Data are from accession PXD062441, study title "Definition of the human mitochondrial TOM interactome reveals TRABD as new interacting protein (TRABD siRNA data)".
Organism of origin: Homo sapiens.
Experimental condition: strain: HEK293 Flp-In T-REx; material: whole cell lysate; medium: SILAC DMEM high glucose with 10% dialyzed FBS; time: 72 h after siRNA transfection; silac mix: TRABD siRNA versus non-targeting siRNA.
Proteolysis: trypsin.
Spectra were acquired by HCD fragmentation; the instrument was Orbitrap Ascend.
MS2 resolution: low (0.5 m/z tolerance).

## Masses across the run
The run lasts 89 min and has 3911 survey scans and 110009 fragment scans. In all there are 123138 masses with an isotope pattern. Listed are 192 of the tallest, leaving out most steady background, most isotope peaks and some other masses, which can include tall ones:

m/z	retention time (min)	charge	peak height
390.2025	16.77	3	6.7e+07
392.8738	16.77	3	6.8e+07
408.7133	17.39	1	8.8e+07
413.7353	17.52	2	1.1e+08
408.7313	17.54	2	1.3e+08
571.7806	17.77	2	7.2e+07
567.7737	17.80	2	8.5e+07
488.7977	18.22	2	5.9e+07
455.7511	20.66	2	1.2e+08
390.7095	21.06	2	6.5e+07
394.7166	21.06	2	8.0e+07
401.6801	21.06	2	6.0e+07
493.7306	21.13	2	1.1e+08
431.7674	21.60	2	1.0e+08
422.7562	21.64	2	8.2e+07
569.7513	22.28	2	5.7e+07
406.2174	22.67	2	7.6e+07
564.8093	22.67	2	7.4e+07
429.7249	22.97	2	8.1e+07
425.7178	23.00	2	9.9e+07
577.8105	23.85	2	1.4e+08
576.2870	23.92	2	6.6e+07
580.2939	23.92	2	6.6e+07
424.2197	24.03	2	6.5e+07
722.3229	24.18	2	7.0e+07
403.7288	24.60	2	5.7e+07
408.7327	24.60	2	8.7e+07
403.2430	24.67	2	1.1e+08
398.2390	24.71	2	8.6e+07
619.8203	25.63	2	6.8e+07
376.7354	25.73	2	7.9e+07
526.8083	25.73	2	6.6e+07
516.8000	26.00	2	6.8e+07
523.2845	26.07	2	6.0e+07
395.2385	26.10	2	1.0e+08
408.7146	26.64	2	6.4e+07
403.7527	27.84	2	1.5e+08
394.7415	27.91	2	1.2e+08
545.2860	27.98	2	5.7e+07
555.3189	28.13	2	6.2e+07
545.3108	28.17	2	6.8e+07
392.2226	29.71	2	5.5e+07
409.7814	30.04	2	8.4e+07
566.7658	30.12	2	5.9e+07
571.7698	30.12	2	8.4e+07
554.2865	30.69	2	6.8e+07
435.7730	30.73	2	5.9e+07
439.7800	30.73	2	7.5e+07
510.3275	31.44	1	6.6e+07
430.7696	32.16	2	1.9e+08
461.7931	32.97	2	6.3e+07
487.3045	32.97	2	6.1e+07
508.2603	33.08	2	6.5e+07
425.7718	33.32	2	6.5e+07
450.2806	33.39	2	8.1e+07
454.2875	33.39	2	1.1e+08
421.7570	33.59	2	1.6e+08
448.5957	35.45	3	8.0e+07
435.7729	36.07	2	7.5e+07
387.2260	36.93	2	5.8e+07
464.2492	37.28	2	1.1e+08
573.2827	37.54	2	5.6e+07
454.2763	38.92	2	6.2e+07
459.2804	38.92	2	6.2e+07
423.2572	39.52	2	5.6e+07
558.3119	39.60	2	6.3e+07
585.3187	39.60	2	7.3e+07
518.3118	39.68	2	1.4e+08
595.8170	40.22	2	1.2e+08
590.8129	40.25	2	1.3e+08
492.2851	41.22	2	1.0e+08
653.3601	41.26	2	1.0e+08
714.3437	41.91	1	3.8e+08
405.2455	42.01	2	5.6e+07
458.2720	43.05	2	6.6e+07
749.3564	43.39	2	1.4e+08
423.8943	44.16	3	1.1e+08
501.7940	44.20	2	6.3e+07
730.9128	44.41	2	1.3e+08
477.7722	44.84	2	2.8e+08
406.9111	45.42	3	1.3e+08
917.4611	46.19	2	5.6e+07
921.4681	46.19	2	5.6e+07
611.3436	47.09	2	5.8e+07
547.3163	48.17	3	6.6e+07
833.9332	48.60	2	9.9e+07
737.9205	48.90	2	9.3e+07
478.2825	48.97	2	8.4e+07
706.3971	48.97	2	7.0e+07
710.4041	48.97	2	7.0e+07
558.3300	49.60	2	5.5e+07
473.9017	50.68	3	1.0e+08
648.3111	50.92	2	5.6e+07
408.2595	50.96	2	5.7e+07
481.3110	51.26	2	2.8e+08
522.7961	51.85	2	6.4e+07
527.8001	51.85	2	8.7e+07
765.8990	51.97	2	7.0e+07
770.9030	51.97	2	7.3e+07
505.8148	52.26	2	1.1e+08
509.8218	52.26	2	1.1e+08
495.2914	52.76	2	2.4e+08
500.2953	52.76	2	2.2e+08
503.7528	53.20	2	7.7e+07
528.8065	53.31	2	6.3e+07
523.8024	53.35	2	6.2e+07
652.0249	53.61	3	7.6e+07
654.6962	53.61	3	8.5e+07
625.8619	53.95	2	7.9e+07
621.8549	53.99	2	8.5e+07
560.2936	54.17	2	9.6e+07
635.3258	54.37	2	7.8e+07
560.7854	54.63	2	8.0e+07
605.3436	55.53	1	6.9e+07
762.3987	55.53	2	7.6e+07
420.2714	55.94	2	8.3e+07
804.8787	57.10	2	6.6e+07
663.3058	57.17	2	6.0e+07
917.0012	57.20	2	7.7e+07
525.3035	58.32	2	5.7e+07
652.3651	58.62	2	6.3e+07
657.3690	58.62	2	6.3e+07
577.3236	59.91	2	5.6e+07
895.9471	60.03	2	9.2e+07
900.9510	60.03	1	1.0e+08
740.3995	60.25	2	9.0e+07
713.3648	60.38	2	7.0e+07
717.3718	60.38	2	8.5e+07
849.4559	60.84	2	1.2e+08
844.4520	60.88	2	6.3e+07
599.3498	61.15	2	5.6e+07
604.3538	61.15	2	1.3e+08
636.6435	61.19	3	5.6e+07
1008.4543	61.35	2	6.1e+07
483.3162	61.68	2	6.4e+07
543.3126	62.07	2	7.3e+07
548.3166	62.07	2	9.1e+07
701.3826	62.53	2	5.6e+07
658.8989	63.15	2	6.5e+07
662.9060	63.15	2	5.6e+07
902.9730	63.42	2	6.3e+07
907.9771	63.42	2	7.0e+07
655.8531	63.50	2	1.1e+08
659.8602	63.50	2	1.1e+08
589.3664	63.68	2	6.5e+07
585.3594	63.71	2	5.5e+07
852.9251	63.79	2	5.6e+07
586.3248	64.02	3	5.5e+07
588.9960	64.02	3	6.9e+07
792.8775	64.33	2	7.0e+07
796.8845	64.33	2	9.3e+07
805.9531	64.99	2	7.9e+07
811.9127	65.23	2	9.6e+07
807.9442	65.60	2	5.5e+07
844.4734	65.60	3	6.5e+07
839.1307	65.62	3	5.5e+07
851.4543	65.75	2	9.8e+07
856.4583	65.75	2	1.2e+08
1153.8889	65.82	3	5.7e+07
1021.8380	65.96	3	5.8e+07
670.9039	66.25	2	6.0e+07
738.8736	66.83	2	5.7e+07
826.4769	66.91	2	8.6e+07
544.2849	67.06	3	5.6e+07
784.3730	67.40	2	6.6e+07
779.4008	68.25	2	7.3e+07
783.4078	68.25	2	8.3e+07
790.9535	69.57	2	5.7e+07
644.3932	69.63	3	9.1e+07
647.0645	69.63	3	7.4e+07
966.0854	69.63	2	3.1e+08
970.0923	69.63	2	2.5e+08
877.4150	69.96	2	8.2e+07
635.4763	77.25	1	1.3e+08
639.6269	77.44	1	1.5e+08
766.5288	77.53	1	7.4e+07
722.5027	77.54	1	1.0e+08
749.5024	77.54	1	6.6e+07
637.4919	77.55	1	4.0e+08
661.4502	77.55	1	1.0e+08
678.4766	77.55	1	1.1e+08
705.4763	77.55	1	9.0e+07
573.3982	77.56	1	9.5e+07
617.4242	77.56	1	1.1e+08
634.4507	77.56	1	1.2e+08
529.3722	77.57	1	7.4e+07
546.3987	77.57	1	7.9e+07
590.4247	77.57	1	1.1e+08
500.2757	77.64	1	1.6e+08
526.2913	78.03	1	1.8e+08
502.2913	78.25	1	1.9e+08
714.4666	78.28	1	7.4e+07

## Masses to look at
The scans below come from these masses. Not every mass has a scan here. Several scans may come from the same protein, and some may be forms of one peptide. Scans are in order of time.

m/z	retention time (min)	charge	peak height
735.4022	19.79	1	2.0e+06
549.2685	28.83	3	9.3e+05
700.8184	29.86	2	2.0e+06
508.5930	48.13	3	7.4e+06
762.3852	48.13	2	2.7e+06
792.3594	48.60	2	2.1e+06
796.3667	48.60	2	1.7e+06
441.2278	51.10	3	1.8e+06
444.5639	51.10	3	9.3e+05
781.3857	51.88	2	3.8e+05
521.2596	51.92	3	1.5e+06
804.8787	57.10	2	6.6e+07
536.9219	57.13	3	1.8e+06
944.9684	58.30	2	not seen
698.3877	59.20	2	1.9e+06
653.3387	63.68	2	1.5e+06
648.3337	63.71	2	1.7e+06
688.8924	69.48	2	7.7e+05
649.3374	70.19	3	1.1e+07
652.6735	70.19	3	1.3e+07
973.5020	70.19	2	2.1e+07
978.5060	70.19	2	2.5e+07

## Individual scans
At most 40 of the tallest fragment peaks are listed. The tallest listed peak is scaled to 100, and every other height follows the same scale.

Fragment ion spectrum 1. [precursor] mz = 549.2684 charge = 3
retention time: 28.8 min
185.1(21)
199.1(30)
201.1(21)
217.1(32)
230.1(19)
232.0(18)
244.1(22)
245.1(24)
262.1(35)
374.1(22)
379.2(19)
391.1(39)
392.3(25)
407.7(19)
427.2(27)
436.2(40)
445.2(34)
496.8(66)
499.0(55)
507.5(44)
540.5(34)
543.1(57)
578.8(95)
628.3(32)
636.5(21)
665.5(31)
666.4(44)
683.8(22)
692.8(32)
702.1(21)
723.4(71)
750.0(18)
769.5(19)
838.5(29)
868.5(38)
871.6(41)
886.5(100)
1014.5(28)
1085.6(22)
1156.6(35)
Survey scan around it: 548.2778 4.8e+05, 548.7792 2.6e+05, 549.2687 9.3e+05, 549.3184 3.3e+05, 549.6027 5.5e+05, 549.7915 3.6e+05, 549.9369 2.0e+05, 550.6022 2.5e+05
Ion assignments: y1 (185.1), y3 (392.3), y5 (636.5), y6 (723.4), y7 (886.5), y8 (1014.5), y9 (1085.6), y10 (1156.6), y10++ (578.8), y12++ (692.8), y13++ (750.0), b2 (262.1), b3 (391.1), y12-H2O++ (683.8), b2-H2O (244.1), b2-NH3 (245.1), b3-NH3 (374.1), b9-H2O++ (496.8), y8++ or y4 (507.5)
Rank 1: FNEVAAQYSEDK(+8.01)AR(+10.01)
Assignment confidence: 99%
Not ruled out: none found

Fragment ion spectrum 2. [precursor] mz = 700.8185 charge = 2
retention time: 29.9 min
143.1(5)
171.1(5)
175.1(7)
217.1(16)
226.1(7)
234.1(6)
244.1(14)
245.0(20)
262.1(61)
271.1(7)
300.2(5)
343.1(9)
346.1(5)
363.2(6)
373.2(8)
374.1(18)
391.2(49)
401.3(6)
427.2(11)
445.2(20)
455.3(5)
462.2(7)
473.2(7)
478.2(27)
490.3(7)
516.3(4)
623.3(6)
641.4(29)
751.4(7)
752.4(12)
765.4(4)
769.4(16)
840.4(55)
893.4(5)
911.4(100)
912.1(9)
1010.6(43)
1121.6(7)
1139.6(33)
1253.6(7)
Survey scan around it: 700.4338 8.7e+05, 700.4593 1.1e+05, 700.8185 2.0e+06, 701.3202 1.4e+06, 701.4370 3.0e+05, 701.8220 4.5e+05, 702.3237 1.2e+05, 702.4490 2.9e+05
Against scan 1, this peptide measures about 245.16 Da lighter. Moved by the same mass: that scan's y6 to 478.2 (y4 here), y7 to 641.4 (y5 here), y8 to 769.4 (y6 here), y9 to 840.4 (y7 here), y10 to 911.4 (y8 here).
Ion assignments: y4 (478.2), y5 (641.4), y6 (769.4), y7 (840.4), y8 (911.4), y9 (1010.6), y10 (1139.6), y11 (1253.6), b4 (490.3), y5-H2O (623.3), y6-H2O (751.4), y6-NH3 (752.4), y8-H2O (893.4), b3-H2O (373.2), b4-NH3 (473.2), a2 (234.1), a3 (363.2), a4 (462.2), b2-H2O or y2-H2O (244.1), b2-NH3 or y2-NH3 (245.0), y2 or b2 (262.1), b3-NH3 or y3-NH3 (374.1), y3 or b3 (391.2)
Rank 1: FNEVAAQYSEDK
Assignment confidence: 99%
Not ruled out: none found

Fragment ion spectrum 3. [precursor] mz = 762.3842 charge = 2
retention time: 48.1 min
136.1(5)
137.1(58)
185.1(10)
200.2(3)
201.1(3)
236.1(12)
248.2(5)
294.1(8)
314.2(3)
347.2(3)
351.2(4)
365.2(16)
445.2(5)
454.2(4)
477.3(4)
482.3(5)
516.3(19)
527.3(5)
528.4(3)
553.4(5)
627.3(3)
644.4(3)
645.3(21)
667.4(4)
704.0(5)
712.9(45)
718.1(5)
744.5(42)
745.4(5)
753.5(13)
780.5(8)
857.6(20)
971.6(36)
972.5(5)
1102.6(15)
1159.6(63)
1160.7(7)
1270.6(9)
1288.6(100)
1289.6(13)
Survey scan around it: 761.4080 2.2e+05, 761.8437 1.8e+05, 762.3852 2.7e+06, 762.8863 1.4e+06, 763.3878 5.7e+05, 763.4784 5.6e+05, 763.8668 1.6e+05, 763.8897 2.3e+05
Ion assignments: y1 (185.1), y2 (314.2), y3 (445.2), y4 (516.3), y5 (645.3), y6 (744.5), y7 (857.6), y8 (971.6), y9 (1102.6), y10 (1159.6), y11 (1288.6), y12++ (712.9), b2 (236.1), b3 (365.2), b5 (553.4), b6 (667.4), b7 (780.5), y5-H2O (627.3), y8-H2O++ (477.3), y11-H2O (1270.6), y12-H2O++ (704.0), b3-H2O (347.2), prec-H2O++ (753.5), y6 isotope (745.4), y8 isotope (972.5), y10 isotope (1160.7), y11 isotope (1289.6)
Rank 1: VK(+8.01)EGMNIVEAMER(+10.01)
Assignment confidence: 99%
Not ruled out: none found

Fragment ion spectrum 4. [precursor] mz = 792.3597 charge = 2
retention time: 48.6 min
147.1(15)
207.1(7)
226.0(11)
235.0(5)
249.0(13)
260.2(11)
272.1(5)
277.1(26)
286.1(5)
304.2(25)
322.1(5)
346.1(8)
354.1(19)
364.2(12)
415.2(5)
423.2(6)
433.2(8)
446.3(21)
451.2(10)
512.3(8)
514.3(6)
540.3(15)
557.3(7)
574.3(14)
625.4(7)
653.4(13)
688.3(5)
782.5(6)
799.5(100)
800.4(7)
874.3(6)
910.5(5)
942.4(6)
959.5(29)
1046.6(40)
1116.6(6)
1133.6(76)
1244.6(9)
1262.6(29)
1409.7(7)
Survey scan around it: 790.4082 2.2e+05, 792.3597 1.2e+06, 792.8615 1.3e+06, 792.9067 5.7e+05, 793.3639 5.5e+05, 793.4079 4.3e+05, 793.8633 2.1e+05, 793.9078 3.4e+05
Ion assignments: y2 (260.2), y3 (446.3), y4 (574.3), y6 (799.5), y7 (959.5), y8 (1046.6), y9 (1133.6), y10 (1262.6), b3 (322.1), b4 (451.2), b6 (625.4), y4-NH3 (557.3), y6-NH3 (782.5), y7-NH3 (942.4), y9-NH3 (1116.6), y10-H2O (1244.6), b3-H2O (304.2), b4-H2O (433.2), a4 (423.2), y1 or a2 (147.1), y6 isotope (800.4)
Rank 1: SSFESSC(+57.02)PQQWIK
Assignment confidence: 99%
Not ruled out: none found

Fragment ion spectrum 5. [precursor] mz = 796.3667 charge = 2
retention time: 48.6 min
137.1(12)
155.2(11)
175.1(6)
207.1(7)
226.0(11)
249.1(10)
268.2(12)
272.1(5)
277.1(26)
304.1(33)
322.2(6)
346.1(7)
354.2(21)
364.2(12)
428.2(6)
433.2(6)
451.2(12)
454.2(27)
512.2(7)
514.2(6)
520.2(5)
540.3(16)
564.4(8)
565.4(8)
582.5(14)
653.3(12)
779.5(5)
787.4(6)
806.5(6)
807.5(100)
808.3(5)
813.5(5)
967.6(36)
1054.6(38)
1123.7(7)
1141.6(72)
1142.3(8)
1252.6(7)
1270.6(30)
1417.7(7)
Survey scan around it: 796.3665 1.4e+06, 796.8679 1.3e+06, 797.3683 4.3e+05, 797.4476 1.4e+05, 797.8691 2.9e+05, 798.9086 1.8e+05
Against scan 4, this peptide measures about 8.01 Da heavier. The peaks in common include scan 4's b3 and b4. Shifted by that mass: scan 4's y2 to 268.2, y3 to 454.2, y4 to 582.5, y6 to 807.5, y7 to 967.6.
Ion assignments: y1 (155.2), y2 (268.2), y3 (454.2), y4 (582.5), y6 (807.5), y7 (967.6), y8 (1054.6), y9 (1141.6), y10 (1270.6), y11 (1417.7), b2 (175.1), b3 (322.2), b4 (451.2), y1-H2O (137.1), y4-H2O (564.4), y4-NH3 (565.4), y9-H2O (1123.7), y10-H2O (1252.6), b3-H2O (304.1), b4-H2O (433.2), b5-H2O (520.2), prec-H2O++ (787.4)
Rank 1: SSFESSC(+57.02)PQQWIK(+8.01)
Assignment confidence: 99%
Not ruled out: none found

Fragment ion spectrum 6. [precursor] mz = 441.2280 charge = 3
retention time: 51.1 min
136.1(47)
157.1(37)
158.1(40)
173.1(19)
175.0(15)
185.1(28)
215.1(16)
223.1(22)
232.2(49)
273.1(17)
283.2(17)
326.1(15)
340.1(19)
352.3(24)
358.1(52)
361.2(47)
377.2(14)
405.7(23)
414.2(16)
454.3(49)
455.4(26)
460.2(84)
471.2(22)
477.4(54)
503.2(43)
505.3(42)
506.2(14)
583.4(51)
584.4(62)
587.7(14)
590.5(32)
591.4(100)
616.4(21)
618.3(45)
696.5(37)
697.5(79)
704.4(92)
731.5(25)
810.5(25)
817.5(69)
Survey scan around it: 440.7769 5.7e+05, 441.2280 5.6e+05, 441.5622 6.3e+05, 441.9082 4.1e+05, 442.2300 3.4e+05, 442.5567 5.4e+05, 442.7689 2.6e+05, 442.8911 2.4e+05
Ion assignments: y1 (175.0), y2 (232.2), y3 (361.2), y4 (460.2), y5 (591.4), y6 (704.4), y7 (817.5), y10++ (587.7), b4 (505.3), b5 (618.3), b6 (731.5), y1-H2O (157.1), y2-NH3 (215.1), Y immonium (136.1), b4 isotope (506.2)
Rank 1: FGYHIIMVEGR
Assignment confidence: 99%
Not ruled out: none found

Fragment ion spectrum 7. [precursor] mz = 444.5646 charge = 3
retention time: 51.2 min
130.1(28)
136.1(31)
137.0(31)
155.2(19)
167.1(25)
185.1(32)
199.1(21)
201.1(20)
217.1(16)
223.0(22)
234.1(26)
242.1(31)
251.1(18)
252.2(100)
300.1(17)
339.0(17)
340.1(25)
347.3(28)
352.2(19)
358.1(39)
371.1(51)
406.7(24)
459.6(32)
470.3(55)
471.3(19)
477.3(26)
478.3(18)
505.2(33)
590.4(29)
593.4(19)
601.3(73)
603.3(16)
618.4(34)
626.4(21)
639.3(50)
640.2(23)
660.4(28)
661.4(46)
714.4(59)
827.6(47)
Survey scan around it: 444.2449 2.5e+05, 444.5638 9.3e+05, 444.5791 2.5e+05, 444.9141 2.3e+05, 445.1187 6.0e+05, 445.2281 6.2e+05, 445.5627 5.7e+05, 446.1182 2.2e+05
Against scan 6, the neutral mass is about 10.01 Da heavier. The peaks in common include that scan's b4 and b5. Moved by the same mass: that scan's y1 to 185.1, y2 to 242.1, y3 to 371.1, y4 to 470.3, y5 to 601.3.
Ion assignments: y1 (185.1), y2 (242.1), y3 (371.1), y4 (470.3), y5 (601.3), y6 (714.4), y6++ (358.1), y7 (827.6), b4 (505.2), b5 (618.4), y1-H2O (167.1), a3 (340.1), a4 (477.3), Y immonium (136.1), y4 isotope (471.3)
Rank 1: FGYHIIMVEGR(+10.01)
Assignment confidence: 99%
Not ruled out: none found

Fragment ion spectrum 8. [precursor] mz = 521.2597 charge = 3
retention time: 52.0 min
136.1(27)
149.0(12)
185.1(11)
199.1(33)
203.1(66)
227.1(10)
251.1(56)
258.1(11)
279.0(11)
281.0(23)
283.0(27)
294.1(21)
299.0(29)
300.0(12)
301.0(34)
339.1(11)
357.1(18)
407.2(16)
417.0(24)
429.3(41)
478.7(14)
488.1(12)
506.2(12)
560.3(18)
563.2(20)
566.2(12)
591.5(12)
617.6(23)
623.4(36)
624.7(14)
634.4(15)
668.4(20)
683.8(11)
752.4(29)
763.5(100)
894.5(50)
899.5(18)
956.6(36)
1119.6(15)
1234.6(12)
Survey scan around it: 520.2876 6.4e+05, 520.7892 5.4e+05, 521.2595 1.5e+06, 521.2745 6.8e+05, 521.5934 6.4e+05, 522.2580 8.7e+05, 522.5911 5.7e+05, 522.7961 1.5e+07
Ion assignments: y1 (185.1), y3 (429.3), y4 (566.2), y5 (623.4), y6 (752.4), y7 (899.5), y7+++ (301.0), y8 (956.6), y8++ (478.7), y9 (1119.6), y9++ (560.3), y10 (1234.6), y11++ (668.4), b2 (227.1), a2 (199.1), Y immonium (136.1)
Rank 1: ILTDYGFEGHPFR(+10.01)
Assignment confidence: 99%
Not ruled out: none found

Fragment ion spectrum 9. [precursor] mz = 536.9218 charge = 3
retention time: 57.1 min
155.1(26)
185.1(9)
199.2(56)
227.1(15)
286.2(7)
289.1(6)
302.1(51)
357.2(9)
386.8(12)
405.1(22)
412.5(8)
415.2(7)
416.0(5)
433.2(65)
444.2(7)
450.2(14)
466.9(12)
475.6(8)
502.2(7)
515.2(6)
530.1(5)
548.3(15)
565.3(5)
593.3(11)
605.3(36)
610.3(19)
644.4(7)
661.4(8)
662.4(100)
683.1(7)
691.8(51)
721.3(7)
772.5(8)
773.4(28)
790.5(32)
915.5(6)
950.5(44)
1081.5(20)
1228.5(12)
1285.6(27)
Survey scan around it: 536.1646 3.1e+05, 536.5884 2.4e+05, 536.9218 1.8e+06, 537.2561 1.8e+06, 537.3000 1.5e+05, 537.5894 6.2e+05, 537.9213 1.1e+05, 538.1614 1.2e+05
Ion assignments: y1 (185.1), y2 (286.2), y3 (433.2), y4 (548.3), y5 (605.3), y6 (662.4), y7 (790.5), y8 (950.5), y8++ (475.6), y9 (1081.5), y10 (1228.5), y11 (1285.6), y12++ (691.8), b2 (227.1), y3-H2O (415.2), y6-H2O (644.4), y7-NH3 (773.4), y7-H2O++ (386.8), y8-H2O++ (466.9), a2 (199.2)
Rank 1: IIPGFMC(+57.02)QGGDFTR(+10.01)
Assignment confidence: 99%
Not ruled out: none found

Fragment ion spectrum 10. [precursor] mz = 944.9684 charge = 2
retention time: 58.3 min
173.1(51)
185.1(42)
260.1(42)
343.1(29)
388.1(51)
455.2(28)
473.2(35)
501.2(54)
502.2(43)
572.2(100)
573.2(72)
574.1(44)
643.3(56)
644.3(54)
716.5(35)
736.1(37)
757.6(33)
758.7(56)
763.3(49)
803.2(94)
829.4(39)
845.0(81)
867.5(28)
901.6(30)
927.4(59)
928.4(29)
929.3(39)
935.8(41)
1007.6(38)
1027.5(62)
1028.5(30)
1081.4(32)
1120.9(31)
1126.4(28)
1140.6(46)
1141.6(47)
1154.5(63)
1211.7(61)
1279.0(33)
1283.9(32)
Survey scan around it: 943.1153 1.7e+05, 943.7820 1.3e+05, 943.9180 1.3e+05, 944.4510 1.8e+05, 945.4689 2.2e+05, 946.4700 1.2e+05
Ion assignments: y2 (260.1), y6 (763.3), y8 (1007.6), y9 (1154.5), y13++ (845.0), y14++ (901.6), b9 (1126.4), a2 (173.1), prec-H2O++ (935.8)
Rank 1: SIYGEK(+57.02)FEDENFILK
Assignment confidence: 30%
Not ruled out: SIYGE(+57.02)KFEDENFILK (confidence 20%); SIYGEKFED(+57.02)ENFILK (confidence 10%); SIYGEKFEDE(+57.02)NFILK (confidence 5%); something unlisted (confidence 35%)
The doubt is over which residue is modified.

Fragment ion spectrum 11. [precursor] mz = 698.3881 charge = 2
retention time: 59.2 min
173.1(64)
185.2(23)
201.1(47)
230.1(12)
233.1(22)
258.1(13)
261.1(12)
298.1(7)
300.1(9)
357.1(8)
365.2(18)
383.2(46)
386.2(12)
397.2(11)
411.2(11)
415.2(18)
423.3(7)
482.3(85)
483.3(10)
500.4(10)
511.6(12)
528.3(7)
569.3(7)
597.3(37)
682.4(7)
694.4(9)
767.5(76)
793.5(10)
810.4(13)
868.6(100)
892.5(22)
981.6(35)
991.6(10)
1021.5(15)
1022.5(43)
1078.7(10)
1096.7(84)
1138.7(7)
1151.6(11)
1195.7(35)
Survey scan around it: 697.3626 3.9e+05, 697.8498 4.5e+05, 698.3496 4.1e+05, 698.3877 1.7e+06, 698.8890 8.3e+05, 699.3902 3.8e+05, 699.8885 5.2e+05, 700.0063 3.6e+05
Ion assignments: y1 (185.2), y3 (383.2), y4 (482.3), y5 (597.3), y7 (767.5), y8 (868.6), y9 (981.6), y10 (1096.7), y11 (1195.7), b2 (201.1), b3 (300.1), b4 (415.2), b5 (528.3), y3-H2O (365.2), y10-H2O (1078.7), b4-H2O (397.2), b7-H2O (682.4), a2 (173.1), a5 (500.4), y4 isotope (483.3)
Rank 1: SLVDLTAVDVPTR(+10.01)
Assignment confidence: 99%
Not ruled out: none found

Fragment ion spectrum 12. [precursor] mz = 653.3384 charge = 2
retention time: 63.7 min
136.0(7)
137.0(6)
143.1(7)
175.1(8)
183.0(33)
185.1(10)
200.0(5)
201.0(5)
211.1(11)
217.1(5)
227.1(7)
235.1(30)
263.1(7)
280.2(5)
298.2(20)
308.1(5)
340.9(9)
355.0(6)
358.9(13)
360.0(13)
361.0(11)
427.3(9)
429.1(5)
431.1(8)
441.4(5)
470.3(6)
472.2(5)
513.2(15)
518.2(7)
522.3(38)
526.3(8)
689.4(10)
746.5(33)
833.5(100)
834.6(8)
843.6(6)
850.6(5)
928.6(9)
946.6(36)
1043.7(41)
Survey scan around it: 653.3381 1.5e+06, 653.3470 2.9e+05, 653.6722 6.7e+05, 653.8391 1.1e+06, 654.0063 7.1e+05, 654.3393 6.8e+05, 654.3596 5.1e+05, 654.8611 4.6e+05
Ion assignments: y1 (185.1), y2 (298.2), y3 (427.3), y4 (526.3), y5 (689.4), y6 (746.5), y7 (833.5), y8 (946.6), y9 (1043.7), y9++ (522.3), b2 (263.1), y2-H2O (280.2), y8-H2O (928.6), y9-H2O++ (513.2), a2 (235.1), Y immonium (136.0), y7 isotope (834.6)
Rank 1: DFPLSGYVELR(+10.01)
Assignment confidence: 99%
Not ruled out: none found

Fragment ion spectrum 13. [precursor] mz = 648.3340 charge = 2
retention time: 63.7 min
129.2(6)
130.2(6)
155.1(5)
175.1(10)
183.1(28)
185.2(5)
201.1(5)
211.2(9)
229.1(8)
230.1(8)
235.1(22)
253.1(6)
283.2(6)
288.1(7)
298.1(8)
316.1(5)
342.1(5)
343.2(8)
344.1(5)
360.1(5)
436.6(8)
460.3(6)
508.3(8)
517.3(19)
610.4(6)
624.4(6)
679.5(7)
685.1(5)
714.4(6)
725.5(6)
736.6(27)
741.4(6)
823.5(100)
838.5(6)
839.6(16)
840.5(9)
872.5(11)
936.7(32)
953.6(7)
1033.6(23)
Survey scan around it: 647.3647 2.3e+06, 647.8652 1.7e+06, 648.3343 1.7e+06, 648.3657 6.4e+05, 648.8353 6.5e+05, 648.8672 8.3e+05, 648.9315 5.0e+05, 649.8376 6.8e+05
Against scan 12, this peptide measures about 10.01 Da lighter. Shifted by that mass: scan 12's y1 to 175.1, y2 to 288.1, y5 to 679.5, y6 to 736.6, y7 to 823.5.
Ion assignments: y1 (175.1), y2 (288.1), y5 (679.5), y6 (736.6), y7 (823.5), y8 (936.7), y9 (1033.6), y9++ (517.3), b3 (360.1), b3-H2O (342.1), a2 (235.1)
Rank 1: DFPLSGYVELR
Assignment confidence: 99%
Not ruled out: none found

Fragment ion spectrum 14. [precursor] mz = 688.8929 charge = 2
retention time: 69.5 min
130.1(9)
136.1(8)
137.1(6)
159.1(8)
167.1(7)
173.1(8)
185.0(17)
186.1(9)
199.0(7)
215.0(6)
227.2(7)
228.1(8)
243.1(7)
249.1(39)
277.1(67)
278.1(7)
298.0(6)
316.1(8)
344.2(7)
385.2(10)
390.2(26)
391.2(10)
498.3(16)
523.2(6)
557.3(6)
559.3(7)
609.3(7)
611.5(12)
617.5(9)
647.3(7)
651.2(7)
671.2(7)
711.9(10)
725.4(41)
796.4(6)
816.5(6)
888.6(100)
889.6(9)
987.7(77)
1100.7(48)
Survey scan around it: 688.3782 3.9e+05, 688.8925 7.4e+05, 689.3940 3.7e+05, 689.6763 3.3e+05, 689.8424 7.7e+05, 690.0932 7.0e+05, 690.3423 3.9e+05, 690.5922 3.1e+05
Ion assignments: y1 (185.0), y3 (385.2), y4 (498.3), y5 (611.5), y6 (725.4), y7 (888.6), y8 (987.7), y9 (1100.7), b2 (277.1), b3 (390.2), y1-H2O (167.1), a2 (249.1), Y immonium (136.1), y7 isotope (889.6)
Rank 1: FEIVYNLLSLR(+10.01)
Assignment confidence: 99%
Not ruled out: none found

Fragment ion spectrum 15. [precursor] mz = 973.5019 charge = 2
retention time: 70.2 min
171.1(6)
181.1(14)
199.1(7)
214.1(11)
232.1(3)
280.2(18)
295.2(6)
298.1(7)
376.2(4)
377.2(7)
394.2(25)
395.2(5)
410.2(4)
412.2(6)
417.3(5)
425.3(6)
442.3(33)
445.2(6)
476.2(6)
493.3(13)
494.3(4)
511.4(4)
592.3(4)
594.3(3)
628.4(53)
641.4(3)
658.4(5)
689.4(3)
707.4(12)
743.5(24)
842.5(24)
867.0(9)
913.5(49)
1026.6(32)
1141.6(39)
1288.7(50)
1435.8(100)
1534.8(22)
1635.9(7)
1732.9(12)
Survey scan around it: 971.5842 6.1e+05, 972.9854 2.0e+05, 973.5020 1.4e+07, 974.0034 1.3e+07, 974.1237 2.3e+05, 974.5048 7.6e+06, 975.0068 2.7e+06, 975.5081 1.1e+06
Ion assignments: y2 (232.1), y4 (442.3), y6 (628.4), y7 (743.5), y8 (842.5), y9 (913.5), y10 (1026.6), y11 (1141.6), y12 (1288.7), y13 (1435.8), y14 (1534.8), y15 (1635.9), y16 (1732.9), y16++ (867.0), b2 (214.1), b4 (412.2), b5 (511.4), b6 (658.4), y4-NH3 (425.3), b4-H2O (394.2), b5-H2O (493.3), b6-NH3 (641.4)
Rank 1: VNPTVFFDIAVDGEPLGR
Assignment confidence: 99%
Not ruled out: none found

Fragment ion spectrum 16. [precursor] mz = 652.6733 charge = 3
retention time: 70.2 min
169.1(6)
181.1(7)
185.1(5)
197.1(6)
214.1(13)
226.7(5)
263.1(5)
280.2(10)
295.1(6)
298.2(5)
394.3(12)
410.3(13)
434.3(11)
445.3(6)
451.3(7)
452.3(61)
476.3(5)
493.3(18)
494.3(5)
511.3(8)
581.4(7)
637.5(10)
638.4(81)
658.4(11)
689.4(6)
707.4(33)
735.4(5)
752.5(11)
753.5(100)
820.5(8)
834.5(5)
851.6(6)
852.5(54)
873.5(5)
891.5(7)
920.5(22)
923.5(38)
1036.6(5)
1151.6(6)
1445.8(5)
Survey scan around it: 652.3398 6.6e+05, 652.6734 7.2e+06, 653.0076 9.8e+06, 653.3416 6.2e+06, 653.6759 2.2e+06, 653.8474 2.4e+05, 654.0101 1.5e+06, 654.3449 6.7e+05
Compared with scan 15, the neutral mass is about 10.01 Da heavier. The peaks in common include that scan's b2, b5 and b6. Moved by the same mass: scan 15's y4 to 452.3, y6 to 638.4, y7 to 753.5, y8 to 852.5, y9 to 923.5.
Ion assignments: y1 (185.1), y4 (452.3), y4++ (226.7), y5 (581.4), y6 (638.4), y7 (753.5), y8 (852.5), y9 (923.5), y10 (1036.6), y11 (1151.6), y13 (1445.8), b2 (214.1), b5 (511.3), b6 (658.4), b8 (920.5), y4-H2O (434.3), y7-H2O (735.4), y8-H2O (834.5), b2-NH3 (197.1), b4-H2O (394.3), b5-H2O (493.3)
Rank 1: VNPTVFFDIAVDGEPLGR(+10.01)
Assignment confidence: 99%
Not ruled out: none found

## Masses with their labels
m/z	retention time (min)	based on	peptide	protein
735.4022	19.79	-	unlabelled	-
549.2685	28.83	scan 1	FNEVAAQYSEDK(+8.01)AR(+10.01)	PIN4
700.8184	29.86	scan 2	FNEVAAQYSEDK	PIN4
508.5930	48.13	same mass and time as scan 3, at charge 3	VK(+8.01)EGMNIVEAMER(+10.01)	PPIA
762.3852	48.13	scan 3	VK(+8.01)EGMNIVEAMER(+10.01)	PPIA
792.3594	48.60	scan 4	SSFESSC(+57.02)PQQWIK	COA6
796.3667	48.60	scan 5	SSFESSC(+57.02)PQQWIK(+8.01)	COA6
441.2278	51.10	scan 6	FGYHIIMVEGR	PIN4
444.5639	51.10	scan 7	FGYHIIMVEGR(+10.01)	PIN4
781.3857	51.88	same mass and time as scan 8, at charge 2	ILTDYGFEGHPFR(+10.01)	NDUFS3
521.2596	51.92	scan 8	ILTDYGFEGHPFR(+10.01)	NDUFS3
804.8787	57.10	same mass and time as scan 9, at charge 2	IIPGFMC(+57.02)QGGDFTR(+10.01)	PPIA (or a close relative)
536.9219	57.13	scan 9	IIPGFMC(+57.02)QGGDFTR(+10.01)	PPIA (or a close relative)
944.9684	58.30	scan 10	SIYGEK(+57.02)FEDENFILK (only a guess)	PPIA, if the peptide is right
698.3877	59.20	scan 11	SLVDLTAVDVPTR(+10.01)	NDUFS3
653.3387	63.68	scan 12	DFPLSGYVELR(+10.01)	NDUFS3
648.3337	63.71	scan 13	DFPLSGYVELR	NDUFS3
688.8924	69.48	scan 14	FEIVYNLLSLR(+10.01)	NDUFS3
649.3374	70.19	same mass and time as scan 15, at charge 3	VNPTVFFDIAVDGEPLGR	PPIA
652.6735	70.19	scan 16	VNPTVFFDIAVDGEPLGR(+10.01)	PPIA
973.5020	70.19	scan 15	VNPTVFFDIAVDGEPLGR	PPIA
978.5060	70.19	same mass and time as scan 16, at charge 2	VNPTVFFDIAVDGEPLGR(+10.01)	PPIA

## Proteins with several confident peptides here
- Scans 1, 2, 6 and 7: 3 peptides of Peptidyl-prolyl cis-trans isomerase NIMA-interacting 4 (PIN4, Q9Y237). These scans cover residues 64-77 and 120-130 of its 131 residues.
- Scans 3, 9, 15 and 16: 3 peptides of Peptidyl-prolyl cis-trans isomerase A (PPIA, P62937). These scans cover residues 2-19, 56-69 and 132-144 of its 165 residues. 1 of the peptides could also come from a close relative. Scan 10 may belong here too.
- Scans 8, 11, 12, 13 and 14: 4 peptides of NADH dehydrogenase [ubiquinone] iron-sulfur protein 3, mitochondrial (NDUFS3, O75489). These scans cover residues 110-122, 126-136, 187-199 and 201-211 of its 264 residues.